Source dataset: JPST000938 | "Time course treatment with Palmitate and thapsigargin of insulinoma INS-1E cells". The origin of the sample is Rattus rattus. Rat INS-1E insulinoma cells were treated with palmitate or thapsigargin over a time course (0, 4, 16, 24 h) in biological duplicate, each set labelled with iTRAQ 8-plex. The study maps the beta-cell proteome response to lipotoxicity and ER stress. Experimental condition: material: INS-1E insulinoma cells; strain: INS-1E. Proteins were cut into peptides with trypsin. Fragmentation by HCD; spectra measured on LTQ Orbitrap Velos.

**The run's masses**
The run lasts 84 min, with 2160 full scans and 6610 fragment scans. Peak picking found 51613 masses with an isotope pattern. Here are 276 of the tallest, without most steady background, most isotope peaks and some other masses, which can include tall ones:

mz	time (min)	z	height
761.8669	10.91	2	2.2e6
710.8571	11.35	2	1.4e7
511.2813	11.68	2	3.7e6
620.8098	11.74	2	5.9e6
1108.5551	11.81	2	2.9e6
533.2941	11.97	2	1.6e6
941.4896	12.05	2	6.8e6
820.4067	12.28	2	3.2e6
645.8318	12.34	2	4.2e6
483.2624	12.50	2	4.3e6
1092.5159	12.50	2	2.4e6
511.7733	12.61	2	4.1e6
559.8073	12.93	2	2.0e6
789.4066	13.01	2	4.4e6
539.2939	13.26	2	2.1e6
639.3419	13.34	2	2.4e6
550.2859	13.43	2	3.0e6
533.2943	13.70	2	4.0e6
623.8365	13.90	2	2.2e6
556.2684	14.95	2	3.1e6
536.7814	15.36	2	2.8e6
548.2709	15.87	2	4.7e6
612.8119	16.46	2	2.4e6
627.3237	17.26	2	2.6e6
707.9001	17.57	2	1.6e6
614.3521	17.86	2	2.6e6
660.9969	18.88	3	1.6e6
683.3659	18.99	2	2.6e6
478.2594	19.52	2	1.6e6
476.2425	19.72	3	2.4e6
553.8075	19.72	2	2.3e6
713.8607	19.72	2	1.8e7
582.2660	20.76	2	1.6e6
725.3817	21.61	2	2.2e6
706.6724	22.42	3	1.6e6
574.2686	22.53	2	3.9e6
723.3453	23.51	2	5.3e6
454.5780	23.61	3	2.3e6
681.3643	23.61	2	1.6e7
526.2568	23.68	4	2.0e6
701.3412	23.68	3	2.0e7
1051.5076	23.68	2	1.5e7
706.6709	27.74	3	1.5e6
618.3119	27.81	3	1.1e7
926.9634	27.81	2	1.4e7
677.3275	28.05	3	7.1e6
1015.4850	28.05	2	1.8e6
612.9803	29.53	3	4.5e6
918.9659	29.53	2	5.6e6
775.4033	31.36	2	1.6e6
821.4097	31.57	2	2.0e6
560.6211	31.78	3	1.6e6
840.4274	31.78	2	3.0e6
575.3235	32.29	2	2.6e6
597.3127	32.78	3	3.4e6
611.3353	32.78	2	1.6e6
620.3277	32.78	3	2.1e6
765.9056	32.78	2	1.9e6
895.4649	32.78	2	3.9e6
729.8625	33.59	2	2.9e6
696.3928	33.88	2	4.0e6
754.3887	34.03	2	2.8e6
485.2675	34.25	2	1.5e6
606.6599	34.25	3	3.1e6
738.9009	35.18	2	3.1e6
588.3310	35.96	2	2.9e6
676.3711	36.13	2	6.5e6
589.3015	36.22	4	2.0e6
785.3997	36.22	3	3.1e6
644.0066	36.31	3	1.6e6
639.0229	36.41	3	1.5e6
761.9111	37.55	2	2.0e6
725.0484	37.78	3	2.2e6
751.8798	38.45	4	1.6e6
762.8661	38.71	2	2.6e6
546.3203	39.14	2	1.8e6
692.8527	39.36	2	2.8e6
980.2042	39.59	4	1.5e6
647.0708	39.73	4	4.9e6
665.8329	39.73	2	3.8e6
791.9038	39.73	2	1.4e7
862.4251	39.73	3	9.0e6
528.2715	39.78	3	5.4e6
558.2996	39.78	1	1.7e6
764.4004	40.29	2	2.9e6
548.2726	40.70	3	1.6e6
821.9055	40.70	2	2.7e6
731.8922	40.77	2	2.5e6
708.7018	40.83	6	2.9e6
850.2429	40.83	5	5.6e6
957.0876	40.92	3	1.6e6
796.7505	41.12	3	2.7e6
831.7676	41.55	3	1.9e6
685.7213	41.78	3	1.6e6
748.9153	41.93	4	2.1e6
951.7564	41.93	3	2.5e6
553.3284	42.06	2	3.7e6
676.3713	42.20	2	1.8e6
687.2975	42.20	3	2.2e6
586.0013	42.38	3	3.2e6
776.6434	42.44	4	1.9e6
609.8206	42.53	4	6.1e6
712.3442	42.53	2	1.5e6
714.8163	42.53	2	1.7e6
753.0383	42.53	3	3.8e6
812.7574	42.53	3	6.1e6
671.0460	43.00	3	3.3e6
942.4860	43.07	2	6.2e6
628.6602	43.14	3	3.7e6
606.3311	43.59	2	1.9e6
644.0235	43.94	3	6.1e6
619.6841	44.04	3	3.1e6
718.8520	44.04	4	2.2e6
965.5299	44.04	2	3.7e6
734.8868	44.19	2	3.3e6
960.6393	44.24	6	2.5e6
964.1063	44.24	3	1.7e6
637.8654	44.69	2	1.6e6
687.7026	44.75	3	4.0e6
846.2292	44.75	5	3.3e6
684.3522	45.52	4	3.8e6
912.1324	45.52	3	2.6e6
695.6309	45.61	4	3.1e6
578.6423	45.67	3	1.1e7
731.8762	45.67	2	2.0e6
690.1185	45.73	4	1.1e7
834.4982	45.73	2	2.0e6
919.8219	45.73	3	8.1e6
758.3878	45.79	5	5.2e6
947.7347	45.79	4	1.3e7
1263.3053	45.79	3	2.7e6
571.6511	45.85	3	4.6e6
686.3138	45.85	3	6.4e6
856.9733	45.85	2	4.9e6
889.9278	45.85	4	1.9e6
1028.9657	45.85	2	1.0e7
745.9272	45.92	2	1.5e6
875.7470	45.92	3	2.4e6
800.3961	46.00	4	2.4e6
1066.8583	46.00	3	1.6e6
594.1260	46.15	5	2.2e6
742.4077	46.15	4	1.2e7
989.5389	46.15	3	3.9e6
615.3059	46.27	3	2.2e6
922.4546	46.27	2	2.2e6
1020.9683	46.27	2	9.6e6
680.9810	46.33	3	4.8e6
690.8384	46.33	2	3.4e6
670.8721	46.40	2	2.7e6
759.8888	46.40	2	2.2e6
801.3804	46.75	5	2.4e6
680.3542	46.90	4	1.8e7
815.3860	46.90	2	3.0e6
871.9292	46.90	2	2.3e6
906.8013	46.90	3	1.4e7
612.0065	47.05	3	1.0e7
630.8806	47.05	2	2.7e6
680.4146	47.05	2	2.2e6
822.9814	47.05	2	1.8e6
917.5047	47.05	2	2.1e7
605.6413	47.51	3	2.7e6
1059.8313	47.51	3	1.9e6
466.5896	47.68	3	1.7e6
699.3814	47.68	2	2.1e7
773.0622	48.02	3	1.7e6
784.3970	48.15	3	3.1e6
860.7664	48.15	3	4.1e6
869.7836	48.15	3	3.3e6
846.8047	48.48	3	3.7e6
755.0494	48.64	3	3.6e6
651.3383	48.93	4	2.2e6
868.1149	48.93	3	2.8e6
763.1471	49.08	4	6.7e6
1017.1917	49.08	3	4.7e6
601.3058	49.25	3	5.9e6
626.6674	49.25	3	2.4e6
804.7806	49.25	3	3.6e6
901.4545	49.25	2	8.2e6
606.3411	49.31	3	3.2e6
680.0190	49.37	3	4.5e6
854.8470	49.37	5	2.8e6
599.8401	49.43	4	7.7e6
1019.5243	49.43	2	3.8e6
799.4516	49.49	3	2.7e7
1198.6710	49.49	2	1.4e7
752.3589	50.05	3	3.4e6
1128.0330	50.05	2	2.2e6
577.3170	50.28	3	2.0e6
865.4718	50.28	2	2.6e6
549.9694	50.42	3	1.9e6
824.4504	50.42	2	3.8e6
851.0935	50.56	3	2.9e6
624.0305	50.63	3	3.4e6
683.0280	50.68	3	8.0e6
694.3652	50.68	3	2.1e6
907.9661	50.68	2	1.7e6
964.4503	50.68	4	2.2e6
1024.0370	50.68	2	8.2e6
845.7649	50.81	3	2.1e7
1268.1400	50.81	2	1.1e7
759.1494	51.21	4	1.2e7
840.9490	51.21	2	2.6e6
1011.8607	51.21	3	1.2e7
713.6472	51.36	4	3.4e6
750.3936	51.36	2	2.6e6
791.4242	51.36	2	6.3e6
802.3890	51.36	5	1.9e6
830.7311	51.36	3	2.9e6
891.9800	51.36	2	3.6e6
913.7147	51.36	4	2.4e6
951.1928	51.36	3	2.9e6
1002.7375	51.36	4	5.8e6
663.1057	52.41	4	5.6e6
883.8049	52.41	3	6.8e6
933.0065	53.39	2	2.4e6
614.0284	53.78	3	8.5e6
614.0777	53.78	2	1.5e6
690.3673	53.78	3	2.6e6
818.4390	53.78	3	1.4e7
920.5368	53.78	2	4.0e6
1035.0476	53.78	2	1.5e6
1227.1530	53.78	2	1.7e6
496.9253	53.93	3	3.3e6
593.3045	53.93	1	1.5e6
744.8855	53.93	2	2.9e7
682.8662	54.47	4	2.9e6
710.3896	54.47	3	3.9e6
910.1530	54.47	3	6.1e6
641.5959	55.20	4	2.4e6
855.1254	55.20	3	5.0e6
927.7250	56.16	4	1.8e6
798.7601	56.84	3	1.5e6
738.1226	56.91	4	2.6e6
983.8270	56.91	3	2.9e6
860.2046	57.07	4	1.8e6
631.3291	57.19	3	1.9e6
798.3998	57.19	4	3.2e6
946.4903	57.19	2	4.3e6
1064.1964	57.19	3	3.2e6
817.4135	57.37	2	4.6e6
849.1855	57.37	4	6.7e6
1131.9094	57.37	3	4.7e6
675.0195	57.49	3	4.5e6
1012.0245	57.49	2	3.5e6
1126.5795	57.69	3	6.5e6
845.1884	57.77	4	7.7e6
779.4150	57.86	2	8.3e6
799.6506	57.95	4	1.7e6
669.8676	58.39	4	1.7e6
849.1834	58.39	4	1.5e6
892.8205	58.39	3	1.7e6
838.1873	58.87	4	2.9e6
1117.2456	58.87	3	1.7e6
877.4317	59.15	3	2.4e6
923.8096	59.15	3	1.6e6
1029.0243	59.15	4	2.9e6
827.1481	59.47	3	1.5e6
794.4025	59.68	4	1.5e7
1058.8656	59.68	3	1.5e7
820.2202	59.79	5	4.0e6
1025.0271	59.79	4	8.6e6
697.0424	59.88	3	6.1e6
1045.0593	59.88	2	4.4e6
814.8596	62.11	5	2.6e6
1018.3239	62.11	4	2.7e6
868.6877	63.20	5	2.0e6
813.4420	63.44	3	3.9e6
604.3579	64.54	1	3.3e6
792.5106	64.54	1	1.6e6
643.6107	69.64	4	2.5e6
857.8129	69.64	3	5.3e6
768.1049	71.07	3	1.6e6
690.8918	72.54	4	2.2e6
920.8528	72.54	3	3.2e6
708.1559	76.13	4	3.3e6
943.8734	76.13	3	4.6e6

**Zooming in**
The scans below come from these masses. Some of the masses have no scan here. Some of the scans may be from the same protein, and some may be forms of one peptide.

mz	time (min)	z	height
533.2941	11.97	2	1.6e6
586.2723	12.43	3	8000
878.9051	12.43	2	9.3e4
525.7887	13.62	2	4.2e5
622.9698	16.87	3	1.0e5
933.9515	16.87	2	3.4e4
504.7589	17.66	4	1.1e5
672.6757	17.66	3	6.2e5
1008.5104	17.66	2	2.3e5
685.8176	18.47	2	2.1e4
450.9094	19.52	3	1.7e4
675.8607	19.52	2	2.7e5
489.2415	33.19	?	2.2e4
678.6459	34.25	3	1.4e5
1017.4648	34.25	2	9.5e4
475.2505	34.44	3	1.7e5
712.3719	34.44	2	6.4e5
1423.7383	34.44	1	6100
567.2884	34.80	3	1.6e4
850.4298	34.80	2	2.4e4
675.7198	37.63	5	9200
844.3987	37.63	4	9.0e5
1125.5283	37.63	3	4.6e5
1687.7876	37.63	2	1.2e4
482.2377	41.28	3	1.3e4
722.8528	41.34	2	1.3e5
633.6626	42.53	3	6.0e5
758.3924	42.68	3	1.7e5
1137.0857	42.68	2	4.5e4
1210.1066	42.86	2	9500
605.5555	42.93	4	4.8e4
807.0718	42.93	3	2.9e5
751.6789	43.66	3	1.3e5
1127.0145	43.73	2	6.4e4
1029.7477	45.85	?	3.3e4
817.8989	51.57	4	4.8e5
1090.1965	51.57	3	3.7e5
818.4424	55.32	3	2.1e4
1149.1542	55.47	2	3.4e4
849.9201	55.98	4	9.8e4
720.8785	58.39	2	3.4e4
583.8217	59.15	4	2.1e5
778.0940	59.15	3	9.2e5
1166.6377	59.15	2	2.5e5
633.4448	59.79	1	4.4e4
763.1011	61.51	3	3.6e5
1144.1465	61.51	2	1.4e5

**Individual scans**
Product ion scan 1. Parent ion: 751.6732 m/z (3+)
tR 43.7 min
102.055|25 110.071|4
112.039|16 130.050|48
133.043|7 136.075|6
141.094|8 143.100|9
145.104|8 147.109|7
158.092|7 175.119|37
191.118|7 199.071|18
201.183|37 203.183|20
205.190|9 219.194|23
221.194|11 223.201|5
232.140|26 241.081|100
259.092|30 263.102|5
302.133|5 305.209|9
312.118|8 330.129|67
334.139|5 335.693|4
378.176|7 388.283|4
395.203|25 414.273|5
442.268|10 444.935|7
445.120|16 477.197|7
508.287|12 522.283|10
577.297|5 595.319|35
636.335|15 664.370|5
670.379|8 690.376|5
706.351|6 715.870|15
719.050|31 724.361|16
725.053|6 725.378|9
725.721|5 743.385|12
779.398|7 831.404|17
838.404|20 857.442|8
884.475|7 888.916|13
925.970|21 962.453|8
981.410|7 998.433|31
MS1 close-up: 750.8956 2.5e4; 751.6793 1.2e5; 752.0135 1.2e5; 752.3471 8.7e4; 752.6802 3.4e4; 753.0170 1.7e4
Best match: [Acetyl]-SEAFDC[Carbamidomethyl]AK[iTRAQ8plex]C[Carbamidomethyl]NESLYGR [90%]
Interpreted peaks: a1 (102.055); b1 (130.050); immonium C(cam) (133.043); immonium Y (136.075); y1-NH3 (158.092); y1 (175.119); y2 (232.140); b2-H2O (241.081); b2 (259.092); internal FD (263.102); a3 (302.133); whole tag (305.209); b3-H2O (312.118); b3 (330.129); internal AFD (334.139); y3-NH3 (378.176); y3 (395.203); b4 (477.197); y4 (508.287); y5 (595.319); internal C[Carbamidomethyl]AK[iTRAQ8plex] (664.370); y6-H2O (706.351); y9++ (715.870); y6 (724.361); internal DC[Carbamidomethyl]AK[iTRAQ8plex] (779.398); y11++ (831.404); y7 (838.404); y12++ (888.916); y13++ (962.453); y8-NH3 (981.410); y8 (998.433)

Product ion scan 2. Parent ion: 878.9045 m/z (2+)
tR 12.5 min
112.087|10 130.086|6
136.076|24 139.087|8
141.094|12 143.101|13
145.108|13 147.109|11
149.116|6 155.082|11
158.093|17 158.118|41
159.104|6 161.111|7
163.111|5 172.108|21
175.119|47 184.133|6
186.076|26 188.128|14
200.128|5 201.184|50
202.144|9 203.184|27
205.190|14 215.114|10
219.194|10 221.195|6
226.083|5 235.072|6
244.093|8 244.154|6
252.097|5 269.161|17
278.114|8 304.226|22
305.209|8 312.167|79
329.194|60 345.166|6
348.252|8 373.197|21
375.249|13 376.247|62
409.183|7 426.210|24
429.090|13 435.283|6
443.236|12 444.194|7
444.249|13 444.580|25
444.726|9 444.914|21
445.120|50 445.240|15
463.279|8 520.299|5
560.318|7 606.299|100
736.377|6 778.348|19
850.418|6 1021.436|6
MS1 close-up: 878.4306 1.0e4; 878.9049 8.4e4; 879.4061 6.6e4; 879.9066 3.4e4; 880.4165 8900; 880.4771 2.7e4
Best match: [iTRAQ8plex]-ASGSENEGDYNPGR [99%]
Interpreted peaks: immonium R-NH3 (112.087); immonium Y (136.076); internal PG (155.082); y1-NH3 (158.093); y1 (175.119); y2-NH3 (215.114); internal EN-H2O (226.083); internal EN (244.093); internal YN (278.114); whole tag (305.209); y3-NH3 (312.167); y3 (329.194); a1 (348.252); b1 (376.247); y4-NH3 (426.210); a2 (435.283); y4 (443.236); b2 (463.279); b3 (520.299); y5 (606.299); b5 (736.377); y7 (778.348); b6 (850.418); y9 (1021.436)

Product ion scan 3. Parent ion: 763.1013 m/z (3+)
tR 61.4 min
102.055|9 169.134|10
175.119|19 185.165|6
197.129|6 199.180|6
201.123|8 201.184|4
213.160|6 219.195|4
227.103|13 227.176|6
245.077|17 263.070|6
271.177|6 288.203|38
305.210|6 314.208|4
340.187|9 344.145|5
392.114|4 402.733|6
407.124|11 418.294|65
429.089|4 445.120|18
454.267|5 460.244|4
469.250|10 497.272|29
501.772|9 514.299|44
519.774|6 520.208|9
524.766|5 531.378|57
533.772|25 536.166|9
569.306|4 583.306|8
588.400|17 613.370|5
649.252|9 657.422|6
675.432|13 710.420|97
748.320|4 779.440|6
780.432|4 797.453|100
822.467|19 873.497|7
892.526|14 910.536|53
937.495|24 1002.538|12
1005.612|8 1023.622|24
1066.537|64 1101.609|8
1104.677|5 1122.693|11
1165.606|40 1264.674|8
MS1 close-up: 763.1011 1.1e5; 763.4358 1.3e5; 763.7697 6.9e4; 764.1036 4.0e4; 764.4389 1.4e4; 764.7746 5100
Best match: [iTRAQ8plex]-LLGSM[Oxidation]DEVVLLSPVPELR [99%]
Interpreted peaks: immonium E (102.055); internal PV-CO (169.134); y1 (175.119); internal VL-CO (185.165); internal PV (197.129); internal LL-CO (199.180); internal LS (201.123); internal VL (213.160); internal PE (227.103); internal LL (227.176); internal DE (245.077); internal M[Oxidation]D (263.070); y2-NH3 (271.177); y2 (288.203); whole tag (305.210); internal LLS (314.208); internal PEL (340.187); internal DEV (344.145); internal M[Oxidation]DE (392.114); internal GSM[Oxidation]D (407.124); b1 (418.294); y4-NH3 (497.272); y4 (514.299); b2 (531.378); b3 (588.400); y5 (613.370); b4-H2O (657.422); b4 (675.432); y6 (710.420); y7-H2O (779.440); y7-NH3 (780.432); y7 (797.453); b5 (822.467); b6-CH4SO (873.497); y8-H2O (892.526); y8 (910.536); b6 (937.495); b7-CH4SO (1002.538); y9-H2O (1005.612); y9 (1023.622); b7 (1066.537); b8-CH4SO (1101.609); y10-H2O (1104.677); y10 (1122.693); b8 (1165.606); b9 (1264.674)

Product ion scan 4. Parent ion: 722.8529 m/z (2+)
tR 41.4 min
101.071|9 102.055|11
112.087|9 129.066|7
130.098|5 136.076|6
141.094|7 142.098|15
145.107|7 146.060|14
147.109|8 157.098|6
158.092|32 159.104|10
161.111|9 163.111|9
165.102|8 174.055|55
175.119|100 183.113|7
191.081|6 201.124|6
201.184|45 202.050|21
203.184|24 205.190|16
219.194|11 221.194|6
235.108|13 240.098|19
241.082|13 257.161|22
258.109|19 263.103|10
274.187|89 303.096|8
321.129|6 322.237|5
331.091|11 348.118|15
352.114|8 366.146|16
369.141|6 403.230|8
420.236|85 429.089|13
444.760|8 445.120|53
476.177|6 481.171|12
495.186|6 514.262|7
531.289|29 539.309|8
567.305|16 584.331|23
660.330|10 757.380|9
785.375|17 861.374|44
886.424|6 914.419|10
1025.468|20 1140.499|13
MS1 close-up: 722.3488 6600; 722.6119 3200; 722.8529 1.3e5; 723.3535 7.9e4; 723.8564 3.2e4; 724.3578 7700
Best match: [iTRAQ8plex]-DFW[Dioxidation]EQEVR [90%]
Interpreted peaks: immonium Q (101.071); immonium E (102.055); immonium R-NH3 (112.087); y1-NH3 (158.092); y1 (175.119); internal EQ-H2O (240.098); y2-NH3 (257.161); internal EQ (258.109); y2 (274.187); internal W[Dioxidation]E (348.118); internal FW[Dioxidation] (366.146); y3 (403.230); b1 (420.236); internal W[Dioxidation]EQ (476.177); internal FW[Dioxidation]E (495.186); y4-NH3 (514.262); y4 (531.289); a2 (539.309); b2 (567.305); y5 (660.330); a3 (757.380); b3 (785.375); y6-NH3 (861.374); a4 (886.424); b4 (914.419); y7 (1025.468)

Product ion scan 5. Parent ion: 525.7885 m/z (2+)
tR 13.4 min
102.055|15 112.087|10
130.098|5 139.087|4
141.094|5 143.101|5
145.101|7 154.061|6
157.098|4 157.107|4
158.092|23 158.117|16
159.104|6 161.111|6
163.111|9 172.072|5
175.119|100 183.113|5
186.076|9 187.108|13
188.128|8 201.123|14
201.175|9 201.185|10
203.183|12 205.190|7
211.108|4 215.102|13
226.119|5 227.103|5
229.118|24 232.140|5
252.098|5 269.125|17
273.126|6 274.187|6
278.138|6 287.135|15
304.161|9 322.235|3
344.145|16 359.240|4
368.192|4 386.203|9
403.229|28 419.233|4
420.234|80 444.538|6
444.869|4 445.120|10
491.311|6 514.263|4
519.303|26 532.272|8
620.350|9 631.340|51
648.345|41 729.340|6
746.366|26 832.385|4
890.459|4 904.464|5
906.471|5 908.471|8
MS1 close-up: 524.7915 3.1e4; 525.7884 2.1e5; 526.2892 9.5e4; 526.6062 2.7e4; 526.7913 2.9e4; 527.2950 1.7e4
Best match: unknown

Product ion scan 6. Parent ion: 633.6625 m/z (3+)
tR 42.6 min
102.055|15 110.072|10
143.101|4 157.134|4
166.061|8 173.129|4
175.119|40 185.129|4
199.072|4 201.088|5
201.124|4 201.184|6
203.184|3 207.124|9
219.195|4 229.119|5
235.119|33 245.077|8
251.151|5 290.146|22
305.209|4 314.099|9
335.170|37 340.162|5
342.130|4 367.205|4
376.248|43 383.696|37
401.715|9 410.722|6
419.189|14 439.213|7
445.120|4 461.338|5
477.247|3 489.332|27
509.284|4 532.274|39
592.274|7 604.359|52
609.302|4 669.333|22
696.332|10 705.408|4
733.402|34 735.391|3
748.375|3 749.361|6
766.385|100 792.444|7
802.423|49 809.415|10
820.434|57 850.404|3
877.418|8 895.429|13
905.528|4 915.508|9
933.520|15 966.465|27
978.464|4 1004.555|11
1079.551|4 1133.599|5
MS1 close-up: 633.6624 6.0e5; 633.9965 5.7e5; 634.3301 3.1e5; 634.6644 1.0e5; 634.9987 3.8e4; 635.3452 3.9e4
Best match: [iTRAQ8plex]-ALDESLAEPHLEDR [99%]
Interpreted peaks: immonium E (102.055); immonium H (110.072); internal LA-CO (157.134); internal SL-CO (173.129); y1 (175.119); internal LA (185.129); internal AE (201.088); internal SL (201.124); internal PH-CO (207.124); internal LD (229.119); internal PH (235.119); internal DE (245.077); internal HL (251.151); y2 (290.146); whole tag (305.209); y5++ (335.170); b1 (376.248); y6++ (383.696); y3 (419.189); y7-H2O++ (439.213); a2 (461.338); internal EPHL (477.247); b2 (489.332); y4 (532.274); internal PHLED (592.274); b3 (604.359); y5 (669.333); a4 (705.408); b4 (733.402); y6-H2O (748.375); y6-NH3 (749.361); y6 (766.385); a5 (792.444); b5-H2O (802.423); b5 (820.434); y7-H2O (877.418); y7 (895.429); a6 (905.528); b6-H2O (915.508); b6 (933.520); y8 (966.465); b7 (1004.555); y9 (1079.551); b8 (1133.599)

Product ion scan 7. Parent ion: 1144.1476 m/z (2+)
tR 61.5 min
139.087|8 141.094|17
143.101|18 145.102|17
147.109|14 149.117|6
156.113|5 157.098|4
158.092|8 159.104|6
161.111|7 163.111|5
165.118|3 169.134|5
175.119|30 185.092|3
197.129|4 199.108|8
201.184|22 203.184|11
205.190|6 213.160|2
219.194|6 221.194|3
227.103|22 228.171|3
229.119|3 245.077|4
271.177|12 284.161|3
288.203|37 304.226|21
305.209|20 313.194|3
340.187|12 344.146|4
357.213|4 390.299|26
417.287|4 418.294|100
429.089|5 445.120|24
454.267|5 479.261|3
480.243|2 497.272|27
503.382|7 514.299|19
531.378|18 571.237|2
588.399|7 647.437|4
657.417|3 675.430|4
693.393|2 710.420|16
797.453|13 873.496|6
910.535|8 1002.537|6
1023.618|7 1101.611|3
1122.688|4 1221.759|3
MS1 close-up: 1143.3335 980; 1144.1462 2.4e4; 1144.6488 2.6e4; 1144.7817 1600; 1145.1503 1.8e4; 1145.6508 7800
Same neutral mass as scan 3, in a different charge state and at about the same time. Recurring here: scan 3's y1, y2, y4, y6, y7, y8, y9 and y10.
Best match: [iTRAQ8plex]-LLGSM[Oxidation]DEVVLLSPVPELR [99%]
Interpreted peaks: internal SP-CO (157.098); y1-NH3 (158.092); internal PV-CO (169.134); y1 (175.119); internal SP (185.092); internal PV (197.129); internal PE-CO (199.108); internal VL (213.160); internal PE (227.103); internal EV (229.119); internal DE (245.077); y2-NH3 (271.177); internal SPV (284.161); y2 (288.203); whole tag (305.209); internal PEL (340.187); internal DEV (344.146); a1 (390.299); b1 (418.294); y4-NH3 (497.272); a2 (503.382); y4 (514.299); b2 (531.378); b3 (588.399); a4 (647.437); b4-H2O (657.417); b4 (675.430); y6-NH3 (693.393); y6 (710.420); y7 (797.453); b6-CH4SO (873.496); y8 (910.535); b7-CH4SO (1002.537); y9 (1023.618); b8-CH4SO (1101.611); y10 (1122.688); y11 (1221.759)

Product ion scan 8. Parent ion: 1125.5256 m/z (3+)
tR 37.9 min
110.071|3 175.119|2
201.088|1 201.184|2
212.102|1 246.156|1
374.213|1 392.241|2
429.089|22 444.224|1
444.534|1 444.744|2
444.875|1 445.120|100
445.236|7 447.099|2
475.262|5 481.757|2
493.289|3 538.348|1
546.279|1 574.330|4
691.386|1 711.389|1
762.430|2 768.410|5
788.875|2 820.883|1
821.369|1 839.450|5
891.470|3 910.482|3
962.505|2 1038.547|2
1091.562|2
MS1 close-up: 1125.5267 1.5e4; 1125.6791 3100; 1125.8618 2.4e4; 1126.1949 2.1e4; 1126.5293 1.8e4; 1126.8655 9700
Best match: [iTRAQ8plex]-STPTAEAEEAGIGDTPNM[Oxidation]EDQAAGHVTQAR [99%]
Interpreted peaks: immonium H (110.071); y1 (175.119); y2 (246.156); y3 (374.213); b1 (392.241); y4 (475.262); b2 (493.289); y5 (574.330); b4 (691.386); y6 (711.389); b5 (762.430); y7 (768.410); y15-CH4SO++ (788.875); y15++ (820.883); y8 (839.450); b6 (891.470); y9 (910.482); b7 (962.505); y10 (1038.547); b8 (1091.562)

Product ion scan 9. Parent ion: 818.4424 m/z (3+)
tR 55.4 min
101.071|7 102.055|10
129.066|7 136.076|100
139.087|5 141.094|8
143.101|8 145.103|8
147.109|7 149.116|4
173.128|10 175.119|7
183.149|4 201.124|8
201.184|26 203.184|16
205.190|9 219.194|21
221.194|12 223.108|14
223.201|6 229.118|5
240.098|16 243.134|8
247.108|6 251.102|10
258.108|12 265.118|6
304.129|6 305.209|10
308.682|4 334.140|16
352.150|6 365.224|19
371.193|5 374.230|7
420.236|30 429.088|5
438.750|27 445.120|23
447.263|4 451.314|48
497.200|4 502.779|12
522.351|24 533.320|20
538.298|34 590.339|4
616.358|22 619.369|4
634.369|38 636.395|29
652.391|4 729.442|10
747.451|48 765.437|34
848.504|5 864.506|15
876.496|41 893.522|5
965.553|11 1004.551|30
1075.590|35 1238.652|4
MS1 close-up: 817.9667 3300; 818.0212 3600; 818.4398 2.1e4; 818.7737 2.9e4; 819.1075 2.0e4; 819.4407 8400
Best match: [iTRAQ8plex]-DLTLEQAYSYTVENAK[iTRAQ8plex] [90%]
Interpreted peaks: immonium Q (101.071); immonium E (102.055); immonium Y (136.076); internal TV-CO (173.128); internal TV (201.124); internal YS-CO (223.108); internal VE (229.118); internal EQ-H2O (240.098); internal LE (243.134); internal YT-H2O (247.108); internal YS (251.102); internal EQ (258.108); internal YT (265.118); whole tag (305.209); internal SYT-H2O (334.140); internal SYT (352.150); internal LEQ (371.193); b1 (420.236); y1 (451.314); y2 (522.351); b2 (533.320); b3-H2O (616.358); y3-NH3 (619.369); b3 (634.369); y3 (636.395); b4-H2O (729.442); b4 (747.451); y4 (765.437); a5 (848.504); y5 (864.506); b5 (876.496); y6 (965.553); b6 (1004.551); b7 (1075.590); b8 (1238.652)

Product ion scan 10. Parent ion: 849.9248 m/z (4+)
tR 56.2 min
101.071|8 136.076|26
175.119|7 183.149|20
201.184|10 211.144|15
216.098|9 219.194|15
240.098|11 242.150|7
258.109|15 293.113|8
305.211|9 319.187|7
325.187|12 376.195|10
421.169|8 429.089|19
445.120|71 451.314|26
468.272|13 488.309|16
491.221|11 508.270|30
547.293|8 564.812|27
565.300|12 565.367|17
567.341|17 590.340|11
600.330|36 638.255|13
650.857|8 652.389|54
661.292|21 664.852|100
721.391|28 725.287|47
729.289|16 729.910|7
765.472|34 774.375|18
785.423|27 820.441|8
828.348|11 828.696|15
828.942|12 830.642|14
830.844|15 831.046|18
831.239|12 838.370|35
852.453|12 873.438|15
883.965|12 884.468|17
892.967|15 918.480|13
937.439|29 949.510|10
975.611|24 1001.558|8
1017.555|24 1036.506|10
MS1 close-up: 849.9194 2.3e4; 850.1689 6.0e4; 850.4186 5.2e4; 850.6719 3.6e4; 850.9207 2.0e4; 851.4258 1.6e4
Best match: [iTRAQ8plex]-TLHETELAELQSQISDTC[Carbamidomethyl]VVLSM[Oxidation]DNSR [90%]
Interpreted peaks: immonium Q (101.071); y1 (175.119); whole tag (305.211); y3 (376.195); y4 (491.221); b6++ (508.270); b7++ (564.812); b8++ (600.330); y5 (638.255); y6-CH4SO (661.292); b9++ (664.852); b10++ (721.391); y6 (725.287); y7-CH4SO (774.375); b12++ (828.942); y7 (838.370); y8-CH4SO (873.438); b13-H2O++ (883.965); b13-H2O++ iso1 (884.468); b13++ (892.967); y8 (937.439); b14++ (949.510); y9 (1036.506)

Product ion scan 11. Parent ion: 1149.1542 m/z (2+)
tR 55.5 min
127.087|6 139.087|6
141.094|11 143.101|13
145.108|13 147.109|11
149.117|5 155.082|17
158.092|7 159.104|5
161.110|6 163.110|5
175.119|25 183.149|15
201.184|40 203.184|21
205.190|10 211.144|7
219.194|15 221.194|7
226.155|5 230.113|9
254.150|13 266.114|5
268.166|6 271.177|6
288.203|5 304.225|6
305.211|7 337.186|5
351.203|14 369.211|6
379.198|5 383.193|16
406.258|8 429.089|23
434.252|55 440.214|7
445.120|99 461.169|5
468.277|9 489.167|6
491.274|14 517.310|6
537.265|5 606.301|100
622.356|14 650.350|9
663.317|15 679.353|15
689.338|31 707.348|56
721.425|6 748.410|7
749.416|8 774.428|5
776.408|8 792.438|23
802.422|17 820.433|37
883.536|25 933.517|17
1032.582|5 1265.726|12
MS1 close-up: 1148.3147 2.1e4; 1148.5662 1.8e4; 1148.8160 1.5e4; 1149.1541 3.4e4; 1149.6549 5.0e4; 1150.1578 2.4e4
Best match: [iTRAQ8plex]-EGDTIIVPGVEGPIVTQIR [99%]
Interpreted peaks: internal PG-CO (127.087); internal PG (155.082); y1-NH3 (158.092); y1 (175.119); internal PI-CO (183.149); internal PI (211.144); internal TQ (230.113); internal VPG (254.150); internal GPI (268.166); y2-NH3 (271.177); y2 (288.203); whole tag (305.211); internal PGVE (383.193); a1 (406.258); b1 (434.252); internal PGVEG (440.214); b2 (491.274); y4 (517.310); internal PGVEGP (537.265); b3 (606.301); a4 (679.353); b4-H2O (689.338); b4 (707.348); a5 (792.438); b5-H2O (802.422); b5 (820.433); y8 (883.536); b6 (933.517); b7 (1032.582); y12 (1265.726)

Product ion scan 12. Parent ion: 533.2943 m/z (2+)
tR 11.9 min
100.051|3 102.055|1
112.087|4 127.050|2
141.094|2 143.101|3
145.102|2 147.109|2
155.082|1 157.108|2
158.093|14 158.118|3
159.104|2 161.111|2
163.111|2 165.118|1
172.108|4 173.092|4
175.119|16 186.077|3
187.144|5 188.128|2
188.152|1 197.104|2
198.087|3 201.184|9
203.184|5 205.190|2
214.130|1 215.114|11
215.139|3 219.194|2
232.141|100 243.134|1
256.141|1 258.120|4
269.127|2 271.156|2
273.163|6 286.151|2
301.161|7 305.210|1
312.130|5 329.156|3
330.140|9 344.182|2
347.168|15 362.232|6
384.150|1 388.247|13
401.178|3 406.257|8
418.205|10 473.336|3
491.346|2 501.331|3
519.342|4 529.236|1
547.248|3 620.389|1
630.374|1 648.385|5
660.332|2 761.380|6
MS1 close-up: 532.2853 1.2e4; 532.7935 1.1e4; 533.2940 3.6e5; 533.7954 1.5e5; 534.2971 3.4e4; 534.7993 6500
Best match: no confident match

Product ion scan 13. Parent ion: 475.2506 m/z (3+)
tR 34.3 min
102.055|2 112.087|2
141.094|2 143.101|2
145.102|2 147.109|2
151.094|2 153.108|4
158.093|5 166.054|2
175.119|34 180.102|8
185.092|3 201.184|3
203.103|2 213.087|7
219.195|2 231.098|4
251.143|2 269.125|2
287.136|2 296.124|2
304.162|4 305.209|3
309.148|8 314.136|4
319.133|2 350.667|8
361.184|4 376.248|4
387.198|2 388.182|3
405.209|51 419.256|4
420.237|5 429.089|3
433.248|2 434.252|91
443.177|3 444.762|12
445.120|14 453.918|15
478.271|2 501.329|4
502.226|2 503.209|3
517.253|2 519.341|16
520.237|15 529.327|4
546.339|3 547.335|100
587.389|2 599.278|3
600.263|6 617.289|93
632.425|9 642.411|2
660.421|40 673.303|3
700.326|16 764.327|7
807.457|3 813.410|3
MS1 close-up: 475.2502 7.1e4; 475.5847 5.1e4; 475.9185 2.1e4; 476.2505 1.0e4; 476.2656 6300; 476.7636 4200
Best match: [iTRAQ8plex]-ELLM[Oxidation]PDTER [99%]
Interpreted peaks: immonium E (102.055); immonium R-NH3 (112.087); y1-NH3 (158.093); y1 (175.119); internal PD-CO (185.092); internal TE-CO (203.103); internal PD (213.087); internal TE (231.098); y2-NH3 (287.136); internal PDT-H2O (296.124); y2 (304.162); whole tag (305.209); y5++ (309.148); internal PDT (314.136); y3-H2O (387.198); y3-NH3 (388.182); y3 (405.209); b1 (434.252); internal PDTE (443.177); p-CH4SO+++ (453.918); y4-H2O (502.226); y4-NH3 (503.209); a2 (519.341); y4 (520.237); b2-H2O (529.327); b2 (547.335); y5-H2O (599.278); y5-NH3 (600.263); y5 (617.289); a3 (632.425); b3-H2O (642.411); b3 (660.421); y6-CH4SO (700.326); y6 (764.327); b4 (807.457); y7-CH4SO (813.410)

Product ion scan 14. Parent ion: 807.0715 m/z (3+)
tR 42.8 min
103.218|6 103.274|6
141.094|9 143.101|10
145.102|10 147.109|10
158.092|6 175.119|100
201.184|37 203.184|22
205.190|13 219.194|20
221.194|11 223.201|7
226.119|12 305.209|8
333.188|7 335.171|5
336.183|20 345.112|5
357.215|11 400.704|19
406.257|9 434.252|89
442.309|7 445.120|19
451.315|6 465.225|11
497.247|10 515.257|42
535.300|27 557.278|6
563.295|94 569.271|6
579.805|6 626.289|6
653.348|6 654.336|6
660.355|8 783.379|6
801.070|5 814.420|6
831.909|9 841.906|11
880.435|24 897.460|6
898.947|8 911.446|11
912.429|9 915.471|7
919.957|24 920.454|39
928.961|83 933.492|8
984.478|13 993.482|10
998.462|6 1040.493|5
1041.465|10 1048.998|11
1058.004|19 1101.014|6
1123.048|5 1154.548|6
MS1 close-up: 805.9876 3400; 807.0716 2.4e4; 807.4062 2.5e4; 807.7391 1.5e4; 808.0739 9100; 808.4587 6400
Best match: [iTRAQ8plex]-EEPPGTFSVIEEERPQDR [99%]
Interpreted peaks: y1-NH3 (158.092); y1 (175.119); internal PQ (226.119); whole tag (305.209); y5++ (336.183); y6++ (400.704); a1 (406.257); b1 (434.252); y7++ (465.225); y4-H2O (497.247); y4 (515.257); a2 (535.300); b2 (563.295); y5-H2O (653.348); y5-NH3 (654.336); b3 (660.355); y6-NH3 (783.379); p-H2O+++ (801.070); b5 (814.420); y14++ (831.909); y15++ (880.435); b6-H2O (897.460); b6 (915.471); y16-H2O++ (919.957); y16-NH3++ (920.454); y16++ (928.961); y17-H2O++ (984.478); y17++ (993.482); y8-NH3 (1041.465); b17++ (1123.048); y9-NH3 (1154.548)

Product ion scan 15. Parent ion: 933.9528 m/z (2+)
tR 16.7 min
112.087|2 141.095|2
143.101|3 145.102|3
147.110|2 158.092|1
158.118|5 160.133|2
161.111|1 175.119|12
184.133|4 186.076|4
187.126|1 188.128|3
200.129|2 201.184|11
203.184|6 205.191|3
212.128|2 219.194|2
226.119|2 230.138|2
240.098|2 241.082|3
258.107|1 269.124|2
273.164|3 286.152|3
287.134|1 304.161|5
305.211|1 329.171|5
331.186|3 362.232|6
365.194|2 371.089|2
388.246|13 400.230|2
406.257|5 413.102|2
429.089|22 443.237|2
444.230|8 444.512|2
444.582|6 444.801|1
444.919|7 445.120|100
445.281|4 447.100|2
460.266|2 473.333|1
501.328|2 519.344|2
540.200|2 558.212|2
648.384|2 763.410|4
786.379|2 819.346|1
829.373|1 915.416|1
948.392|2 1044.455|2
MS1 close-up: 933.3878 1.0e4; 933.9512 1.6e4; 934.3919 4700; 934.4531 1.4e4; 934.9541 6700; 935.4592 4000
Best match: [iTRAQ8plex]-TLEDEEEQERER [90%]
Interpreted peaks: immonium R-NH3 (112.087); y1-NH3 (158.092); y1 (175.119); y2-H2O (286.152); y2-NH3 (287.134); y2 (304.161); whole tag (305.211); b1 (406.257); y3-NH3 (443.237); y3 (460.266); b2-H2O (501.328); b2 (519.344); b3 (648.384); b4 (763.410); y6-NH3 (829.373)

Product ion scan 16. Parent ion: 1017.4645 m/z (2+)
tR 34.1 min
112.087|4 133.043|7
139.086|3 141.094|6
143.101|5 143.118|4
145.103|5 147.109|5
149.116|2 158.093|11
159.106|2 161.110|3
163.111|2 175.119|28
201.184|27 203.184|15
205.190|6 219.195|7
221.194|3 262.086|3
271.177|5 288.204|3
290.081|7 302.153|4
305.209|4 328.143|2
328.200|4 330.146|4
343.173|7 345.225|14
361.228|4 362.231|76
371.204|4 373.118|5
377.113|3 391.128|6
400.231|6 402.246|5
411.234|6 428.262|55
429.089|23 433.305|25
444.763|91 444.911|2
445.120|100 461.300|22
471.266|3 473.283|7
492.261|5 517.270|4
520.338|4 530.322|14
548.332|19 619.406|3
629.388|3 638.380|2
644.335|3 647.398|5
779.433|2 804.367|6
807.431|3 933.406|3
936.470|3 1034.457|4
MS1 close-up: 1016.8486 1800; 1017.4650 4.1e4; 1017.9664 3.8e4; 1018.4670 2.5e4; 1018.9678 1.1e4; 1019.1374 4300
Best match: [iTRAQ8plex]-GVSVC[Carbamidomethyl]ETEC[Carbamidomethyl]TDM[Oxidation]GLR [99%]
Interpreted peaks: immonium R-NH3 (112.087); immonium C(cam) (133.043); y1-NH3 (158.093); y1 (175.119); y2-NH3 (271.177); y2 (288.204); whole tag (305.209); y3-NH3 (328.200); y3 (345.225); b1 (362.231); internal C[Carbamidomethyl]ET-H2O (373.118); internal C[Carbamidomethyl]TD (377.113); internal C[Carbamidomethyl]ET (391.128); y4-CH4SO (428.262); a2 (433.305); b2 (461.300); y4 (492.261); a3 (520.338); b3-H2O (530.322); b3 (548.332); a4 (619.406); b4-H2O (629.388); y6-CH4SO (644.335); b4 (647.398); a5 (779.433); y7-CH4SO (804.367); b5 (807.431); y8-CH4SO (933.406); b6 (936.470); y9-CH4SO (1034.457)

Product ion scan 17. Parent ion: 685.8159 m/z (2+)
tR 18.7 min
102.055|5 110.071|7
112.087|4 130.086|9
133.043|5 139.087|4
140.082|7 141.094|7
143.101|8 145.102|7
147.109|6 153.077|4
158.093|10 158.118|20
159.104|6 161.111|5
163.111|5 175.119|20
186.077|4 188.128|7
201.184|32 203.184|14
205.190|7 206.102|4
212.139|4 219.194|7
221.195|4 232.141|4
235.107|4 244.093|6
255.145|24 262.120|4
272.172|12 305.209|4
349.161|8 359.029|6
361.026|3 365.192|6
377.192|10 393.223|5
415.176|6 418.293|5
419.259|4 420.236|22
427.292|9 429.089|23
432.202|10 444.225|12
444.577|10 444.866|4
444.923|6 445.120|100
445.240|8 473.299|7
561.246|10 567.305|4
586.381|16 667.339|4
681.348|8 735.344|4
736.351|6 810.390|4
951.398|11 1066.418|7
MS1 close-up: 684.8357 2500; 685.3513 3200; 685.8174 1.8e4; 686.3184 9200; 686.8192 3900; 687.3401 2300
Best match: [iTRAQ8plex]-DFNEEC[Carbamidomethyl]PR [99%]
Interpreted peaks: immonium E (102.055); immonium R-NH3 (112.087); immonium C(cam) (133.043); y1-NH3 (158.093); y1 (175.119); y2-NH3 (255.145); y2 (272.172); whole tag (305.209); y3-NH3 (415.176); b1 (420.236); y3 (432.202); y4 (561.246); b2 (567.305); b3 (681.348); b4 (810.390); y7 (951.398)

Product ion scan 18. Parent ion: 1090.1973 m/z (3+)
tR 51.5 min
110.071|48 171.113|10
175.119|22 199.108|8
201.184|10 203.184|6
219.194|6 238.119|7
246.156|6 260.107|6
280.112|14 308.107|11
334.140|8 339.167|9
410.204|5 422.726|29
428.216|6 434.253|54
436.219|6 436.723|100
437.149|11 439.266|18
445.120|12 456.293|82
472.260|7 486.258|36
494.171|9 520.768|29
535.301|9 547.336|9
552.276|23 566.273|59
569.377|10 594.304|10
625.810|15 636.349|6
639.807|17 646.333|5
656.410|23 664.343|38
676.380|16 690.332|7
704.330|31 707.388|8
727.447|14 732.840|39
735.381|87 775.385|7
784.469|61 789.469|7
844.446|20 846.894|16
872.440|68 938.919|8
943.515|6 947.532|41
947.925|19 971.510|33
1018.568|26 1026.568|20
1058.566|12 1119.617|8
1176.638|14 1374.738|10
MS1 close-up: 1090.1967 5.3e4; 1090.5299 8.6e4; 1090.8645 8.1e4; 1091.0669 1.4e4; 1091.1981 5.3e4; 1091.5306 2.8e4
Best match: [iTRAQ8plex]-ETEAHVC[Carbamidomethyl]FEGLDSDPTGTAYGASIPLAR [99%]
Interpreted peaks: immonium H (110.071); internal GL (171.113); y1 (175.119); internal PT (199.108); y2 (246.156); internal VC[Carbamidomethyl] (260.107); internal C[Carbamidomethyl]F-CO (280.112); internal C[Carbamidomethyl]F (308.107); internal FEG (334.140); internal PTGTA (428.216); b1 (434.253); b5++ (436.723); internal C[Carbamidomethyl]FE (437.149); y4-NH3 (439.266); y4 (456.293); b6++ (486.258); internal C[Carbamidomethyl]FEG (494.171); b2 (535.301); b7++ (566.273); y5 (569.377); a3 (636.349); b8++ (639.807); b3-H2O (646.333); y6 (656.410); b3 (664.343); b9++ (704.330); a4 (707.388); y7 (727.447); b10++ (732.840); b4 (735.381); y8 (784.469); a5 (844.446); b12++ (846.894); b5 (872.440); b14-H2O++ (938.919); a6 (943.515); y9 (947.532); b14++ (947.925); b6 (971.510); y10 (1018.568); y11 (1119.617); y12 (1176.638); y14 (1374.738)

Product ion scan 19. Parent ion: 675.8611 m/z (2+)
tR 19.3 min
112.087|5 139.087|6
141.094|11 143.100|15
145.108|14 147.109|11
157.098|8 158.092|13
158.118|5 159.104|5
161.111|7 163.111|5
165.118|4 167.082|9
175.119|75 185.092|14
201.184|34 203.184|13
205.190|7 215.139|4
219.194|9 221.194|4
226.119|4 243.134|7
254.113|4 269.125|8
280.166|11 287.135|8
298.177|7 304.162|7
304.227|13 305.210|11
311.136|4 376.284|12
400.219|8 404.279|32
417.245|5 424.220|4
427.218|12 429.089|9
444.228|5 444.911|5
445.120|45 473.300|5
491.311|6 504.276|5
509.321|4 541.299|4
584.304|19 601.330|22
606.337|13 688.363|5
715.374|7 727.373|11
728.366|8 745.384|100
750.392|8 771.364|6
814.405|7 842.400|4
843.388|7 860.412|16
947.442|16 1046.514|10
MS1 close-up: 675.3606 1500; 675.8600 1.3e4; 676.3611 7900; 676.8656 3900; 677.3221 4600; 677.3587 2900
Best match: [iTRAQ8plex]-VSN[Deamidated]GSPSLER [99%]
Interpreted peaks: immonium R-NH3 (112.087); internal SP-CO (157.098); y1-NH3 (158.092); internal SP-H2O (167.082); y1 (175.119); internal SP (185.092); internal LE-CO (215.139); internal LE (243.134); internal PSL-H2O (280.166); y2-NH3 (287.135); internal PSL (298.177); y2 (304.162); whole tag (305.210); a1 (376.284); y3-NH3 (400.219); b1 (404.279); y3 (417.245); internal PSLE (427.218); b2-H2O (473.300); b2 (491.311); y4 (504.276); y5-NH3 (584.304); y5 (601.330); b3 (606.337); y6 (688.363); y7-H2O (727.373); y7-H2O iso1 (728.366); y7 (745.384); b5 (750.392); y8-H2O (842.400); y8-NH3 (843.388); y8 (860.412); y9 (947.442)

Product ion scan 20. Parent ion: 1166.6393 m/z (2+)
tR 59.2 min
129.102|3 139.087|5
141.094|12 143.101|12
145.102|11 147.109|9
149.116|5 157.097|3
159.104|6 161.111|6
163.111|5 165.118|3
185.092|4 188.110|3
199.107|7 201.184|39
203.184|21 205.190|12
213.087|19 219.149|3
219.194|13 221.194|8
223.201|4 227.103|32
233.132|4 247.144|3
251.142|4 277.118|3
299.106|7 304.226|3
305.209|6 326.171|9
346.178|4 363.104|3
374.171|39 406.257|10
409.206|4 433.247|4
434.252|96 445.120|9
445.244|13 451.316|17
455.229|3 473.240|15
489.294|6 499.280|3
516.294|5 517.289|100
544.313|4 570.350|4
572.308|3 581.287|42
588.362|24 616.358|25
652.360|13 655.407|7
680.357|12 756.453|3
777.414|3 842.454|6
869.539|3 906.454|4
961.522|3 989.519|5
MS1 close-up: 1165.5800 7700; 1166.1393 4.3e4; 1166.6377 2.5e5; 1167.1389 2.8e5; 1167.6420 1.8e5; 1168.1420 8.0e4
Best match: [iTRAQ8plex]-EM[Oxidation]VPEFVVPDLTGFK[iTRAQ8plex] [99%]
Interpreted peaks: whole tag (305.209); internal VPE (326.171); internal PEF (374.171); a1 (406.257); b1 (434.252); y1 (451.316); internal VPEF (473.240); b2-CH4SO (517.289); internal PEFVV (572.308); b2 (581.287); b3-CH4SO (616.358); a3 (652.360); y3 (655.407); b3 (680.357); y4 (756.453); b4 (777.414); b5-CH4SO (842.454); y5 (869.539); b5 (906.454); b6-CH4SO (989.519)

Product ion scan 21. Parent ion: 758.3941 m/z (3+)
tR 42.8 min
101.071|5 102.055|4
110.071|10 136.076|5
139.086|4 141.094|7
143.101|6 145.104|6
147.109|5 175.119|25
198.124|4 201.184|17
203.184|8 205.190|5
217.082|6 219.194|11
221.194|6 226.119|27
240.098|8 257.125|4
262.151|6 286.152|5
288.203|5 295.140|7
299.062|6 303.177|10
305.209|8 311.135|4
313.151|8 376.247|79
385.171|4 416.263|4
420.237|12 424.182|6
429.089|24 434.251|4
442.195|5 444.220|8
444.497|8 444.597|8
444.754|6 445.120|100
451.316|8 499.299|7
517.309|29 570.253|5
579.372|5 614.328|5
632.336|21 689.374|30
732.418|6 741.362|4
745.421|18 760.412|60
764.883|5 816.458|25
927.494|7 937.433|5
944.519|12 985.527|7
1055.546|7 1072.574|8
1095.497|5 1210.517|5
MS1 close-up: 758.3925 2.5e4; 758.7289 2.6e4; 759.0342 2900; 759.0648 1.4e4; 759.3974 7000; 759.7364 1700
Best match: [iTRAQ8plex]-APSEAPQSEQQALDTLQR [99%]
Interpreted peaks: immonium Q (101.071); immonium E (102.055); y1 (175.119); internal PQ-CO (198.124); internal SE (217.082); internal PQ (226.119); internal QQ (257.125); y2-NH3 (286.152); internal PQS-H2O (295.140); y2 (303.177); whole tag (305.209); internal PQS (313.151); b1 (376.247); internal PSEA (385.171); y3 (416.263); internal PQSE (442.195); y4-H2O (499.299); y4 (517.309); internal PQSEQ (570.253); y5-H2O (614.328); y5 (632.336); b4 (689.374); a5 (732.418); y6 (745.421); b5 (760.412); y7 (816.458); y8-NH3 (927.494); y8 (944.519); b7 (985.527)

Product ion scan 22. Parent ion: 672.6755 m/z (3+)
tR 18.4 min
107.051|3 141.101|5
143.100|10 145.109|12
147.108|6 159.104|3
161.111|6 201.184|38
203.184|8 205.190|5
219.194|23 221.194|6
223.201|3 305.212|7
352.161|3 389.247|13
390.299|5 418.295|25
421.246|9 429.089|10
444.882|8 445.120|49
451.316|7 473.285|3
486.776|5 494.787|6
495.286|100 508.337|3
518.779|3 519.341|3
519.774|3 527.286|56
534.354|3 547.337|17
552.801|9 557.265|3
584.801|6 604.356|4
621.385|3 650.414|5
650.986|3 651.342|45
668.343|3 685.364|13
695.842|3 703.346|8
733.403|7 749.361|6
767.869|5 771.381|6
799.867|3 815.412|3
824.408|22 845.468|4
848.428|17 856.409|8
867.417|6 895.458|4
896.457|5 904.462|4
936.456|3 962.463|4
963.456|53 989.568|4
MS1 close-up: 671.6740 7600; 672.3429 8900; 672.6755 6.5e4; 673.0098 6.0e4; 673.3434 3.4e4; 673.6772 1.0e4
Best match: [iTRAQ8plex]-LEGEDDPDRSM[Oxidation]K[iTRAQ8plex] [99%]
Interpreted peaks: whole tag (305.212); y4-CH4SO++ (389.247); a1 (390.299); b1 (418.295); y4++ (421.246); y1 (451.316); y6-CH4SO++ (495.286); a2 (519.341); y6++ (527.286); y2-CH4SO (534.354); b2 (547.337); y7-CH4SO++ (552.801); y7++ (584.801); b3 (604.356); y3-CH4SO (621.385); p-CH4SO+++ (651.342); b4 (733.403); y11-CH4SO++ (767.869); y11++ (799.867); b5 (848.428); b6 (963.456); y6-CH4SO (989.568)

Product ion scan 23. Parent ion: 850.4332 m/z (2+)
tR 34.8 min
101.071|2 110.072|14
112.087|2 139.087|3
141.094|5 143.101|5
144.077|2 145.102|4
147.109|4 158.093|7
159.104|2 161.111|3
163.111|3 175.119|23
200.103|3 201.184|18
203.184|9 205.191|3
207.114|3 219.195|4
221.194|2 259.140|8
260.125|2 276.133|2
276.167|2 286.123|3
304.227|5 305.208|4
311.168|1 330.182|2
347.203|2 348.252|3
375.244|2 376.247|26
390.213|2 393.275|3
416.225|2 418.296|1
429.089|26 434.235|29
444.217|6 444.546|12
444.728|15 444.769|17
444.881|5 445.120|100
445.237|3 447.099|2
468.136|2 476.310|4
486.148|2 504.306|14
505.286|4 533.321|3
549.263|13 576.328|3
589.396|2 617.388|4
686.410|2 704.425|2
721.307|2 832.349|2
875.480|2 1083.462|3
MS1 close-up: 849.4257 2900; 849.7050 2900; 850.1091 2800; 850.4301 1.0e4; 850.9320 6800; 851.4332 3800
Best match: [iTRAQ8plex]-AQLSFQGDDSATR [99%]
Interpreted peaks: immonium Q (101.071); immonium R-NH3 (112.087); y1-NH3 (158.093); y1 (175.119); y2-NH3 (259.140); internal SAT (260.125); y2 (276.167); whole tag (305.208); y3-NH3 (330.182); y3 (347.203); a1 (348.252); b1 (376.247); y4-H2O (416.225); y4 (434.235); a2 (476.310); b2 (504.306); y5 (549.263); a3 (589.396); b3 (617.388); b4-H2O (686.410); b4 (704.425); y7 (721.307); y8-NH3 (832.349); y10 (1083.462)

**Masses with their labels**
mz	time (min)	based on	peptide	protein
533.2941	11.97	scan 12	no label	-
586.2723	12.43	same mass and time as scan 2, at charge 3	[iTRAQ8plex]-ASGSENEGDYNPGR	Top2b
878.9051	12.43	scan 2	[iTRAQ8plex]-ASGSENEGDYNPGR	Top2b
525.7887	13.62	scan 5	no label	-
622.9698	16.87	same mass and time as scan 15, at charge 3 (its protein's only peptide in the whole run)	[iTRAQ8plex]-TLEDEEEQERER	Lad1 (rests on one peptide)
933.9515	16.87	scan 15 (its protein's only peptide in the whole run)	[iTRAQ8plex]-TLEDEEEQERER	Lad1 (rests on one peptide)
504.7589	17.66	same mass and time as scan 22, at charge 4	[iTRAQ8plex]-LEGEDDPDRSM[Oxidation]K[iTRAQ8plex]	Chga
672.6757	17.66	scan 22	[iTRAQ8plex]-LEGEDDPDRSM[Oxidation]K[iTRAQ8plex]	Chga
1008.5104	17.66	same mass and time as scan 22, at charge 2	[iTRAQ8plex]-LEGEDDPDRSM[Oxidation]K[iTRAQ8plex]	Chga
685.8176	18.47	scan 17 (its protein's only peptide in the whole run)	[iTRAQ8plex]-DFNEEC[Carbamidomethyl]PR	Ilk (rests on one peptide)
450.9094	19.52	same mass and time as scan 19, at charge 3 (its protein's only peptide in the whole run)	[iTRAQ8plex]-VSN[Deamidated]GSPSLER	Cdkn1b (rests on one peptide)
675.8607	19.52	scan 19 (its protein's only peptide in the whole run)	[iTRAQ8plex]-VSN[Deamidated]GSPSLER	Cdkn1b (rests on one peptide)
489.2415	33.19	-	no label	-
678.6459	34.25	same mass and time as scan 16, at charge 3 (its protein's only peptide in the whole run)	[iTRAQ8plex]-GVSVC[Carbamidomethyl]ETEC[Carbamidomethyl]TDM[Oxidation]GLR	Mtarc2 (rests on one peptide)
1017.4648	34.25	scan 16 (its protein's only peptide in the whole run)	[iTRAQ8plex]-GVSVC[Carbamidomethyl]ETEC[Carbamidomethyl]TDM[Oxidation]GLR	Mtarc2 (rests on one peptide)
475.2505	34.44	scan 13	[iTRAQ8plex]-ELLM[Oxidation]PDTER	Ipo4
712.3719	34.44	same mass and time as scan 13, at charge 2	[iTRAQ8plex]-ELLM[Oxidation]PDTER	Ipo4
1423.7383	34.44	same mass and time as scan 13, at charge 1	[iTRAQ8plex]-ELLM[Oxidation]PDTER	Ipo4
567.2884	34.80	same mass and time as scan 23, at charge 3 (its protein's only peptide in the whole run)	[iTRAQ8plex]-AQLSFQGDDSATR	Cep192 (rests on one peptide)
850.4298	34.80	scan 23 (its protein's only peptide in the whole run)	[iTRAQ8plex]-AQLSFQGDDSATR	Cep192 (rests on one peptide)
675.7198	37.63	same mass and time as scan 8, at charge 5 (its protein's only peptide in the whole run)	[iTRAQ8plex]-STPTAEAEEAGIGDTPNM[Oxidation]EDQAAGHVTQAR	Mapt (rests on one peptide)
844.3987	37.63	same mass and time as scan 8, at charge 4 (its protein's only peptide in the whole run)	[iTRAQ8plex]-STPTAEAEEAGIGDTPNM[Oxidation]EDQAAGHVTQAR	Mapt (rests on one peptide)
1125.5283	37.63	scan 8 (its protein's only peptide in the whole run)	[iTRAQ8plex]-STPTAEAEEAGIGDTPNM[Oxidation]EDQAAGHVTQAR	Mapt (rests on one peptide)
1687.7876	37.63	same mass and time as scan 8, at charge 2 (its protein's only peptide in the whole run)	[iTRAQ8plex]-STPTAEAEEAGIGDTPNM[Oxidation]EDQAAGHVTQAR	Mapt (rests on one peptide)
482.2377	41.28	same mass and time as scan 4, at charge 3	[iTRAQ8plex]-DFW[Dioxidation]EQEVR	Pck2
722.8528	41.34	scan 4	[iTRAQ8plex]-DFW[Dioxidation]EQEVR	Pck2
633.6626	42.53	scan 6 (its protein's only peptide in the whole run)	[iTRAQ8plex]-ALDESLAEPHLEDR	Pml (rests on one peptide)
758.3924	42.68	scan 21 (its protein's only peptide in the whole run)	[iTRAQ8plex]-APSEAPQSEQQALDTLQR	Nfkb2 (rests on one peptide)
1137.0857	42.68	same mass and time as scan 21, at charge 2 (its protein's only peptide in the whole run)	[iTRAQ8plex]-APSEAPQSEQQALDTLQR	Nfkb2 (rests on one peptide)
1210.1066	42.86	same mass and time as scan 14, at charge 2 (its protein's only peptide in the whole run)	[iTRAQ8plex]-EEPPGTFSVIEEERPQDR	Anapc2 (rests on one peptide)
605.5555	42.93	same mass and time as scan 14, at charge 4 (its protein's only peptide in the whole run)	[iTRAQ8plex]-EEPPGTFSVIEEERPQDR	Anapc2 (rests on one peptide)
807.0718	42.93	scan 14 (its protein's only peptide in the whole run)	[iTRAQ8plex]-EEPPGTFSVIEEERPQDR	Anapc2 (rests on one peptide)
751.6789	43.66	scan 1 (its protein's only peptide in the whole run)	[Acetyl]-SEAFDC[Carbamidomethyl]AK[iTRAQ8plex]C[Carbamidomethyl]NESLYGR	Fhl3 (rests on one peptide)
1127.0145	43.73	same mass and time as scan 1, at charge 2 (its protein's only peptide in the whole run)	[Acetyl]-SEAFDC[Carbamidomethyl]AK[iTRAQ8plex]C[Carbamidomethyl]NESLYGR	Fhl3 (rests on one peptide)
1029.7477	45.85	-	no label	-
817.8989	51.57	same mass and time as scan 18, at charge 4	[iTRAQ8plex]-ETEAHVC[Carbamidomethyl]FEGLDSDPTGTAYGASIPLAR	Suox
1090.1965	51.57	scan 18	[iTRAQ8plex]-ETEAHVC[Carbamidomethyl]FEGLDSDPTGTAYGASIPLAR	Suox
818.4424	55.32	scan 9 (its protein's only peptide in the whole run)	[iTRAQ8plex]-DLTLEQAYSYTVENAK[iTRAQ8plex]	Wars1 (rests on one peptide)
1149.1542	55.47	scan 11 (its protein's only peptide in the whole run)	[iTRAQ8plex]-EGDTIIVPGVEGPIVTQIR	Eif5b (rests on one peptide)
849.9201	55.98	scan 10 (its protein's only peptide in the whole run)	[iTRAQ8plex]-TLHETELAELQSQISDTC[Carbamidomethyl]VVLSM[Oxidation]DNSR	Krt7 (or a close relative) (rests on one peptide)
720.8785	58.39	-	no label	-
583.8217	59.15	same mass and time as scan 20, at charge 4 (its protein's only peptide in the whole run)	[iTRAQ8plex]-EM[Oxidation]VPEFVVPDLTGFK[iTRAQ8plex]	Mrpl41 (rests on one peptide)
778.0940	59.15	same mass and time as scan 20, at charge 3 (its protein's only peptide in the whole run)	[iTRAQ8plex]-EM[Oxidation]VPEFVVPDLTGFK[iTRAQ8plex]	Mrpl41 (rests on one peptide)
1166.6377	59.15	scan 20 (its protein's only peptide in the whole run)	[iTRAQ8plex]-EM[Oxidation]VPEFVVPDLTGFK[iTRAQ8plex]	Mrpl41 (rests on one peptide)
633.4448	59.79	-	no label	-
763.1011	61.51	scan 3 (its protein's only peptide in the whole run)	[iTRAQ8plex]-LLGSM[Oxidation]DEVVLLSPVPELR	Anapc1 (rests on one peptide)
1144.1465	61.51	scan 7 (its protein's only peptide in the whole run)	[iTRAQ8plex]-LLGSM[Oxidation]DEVVLLSPVPELR	Anapc1 (rests on one peptide)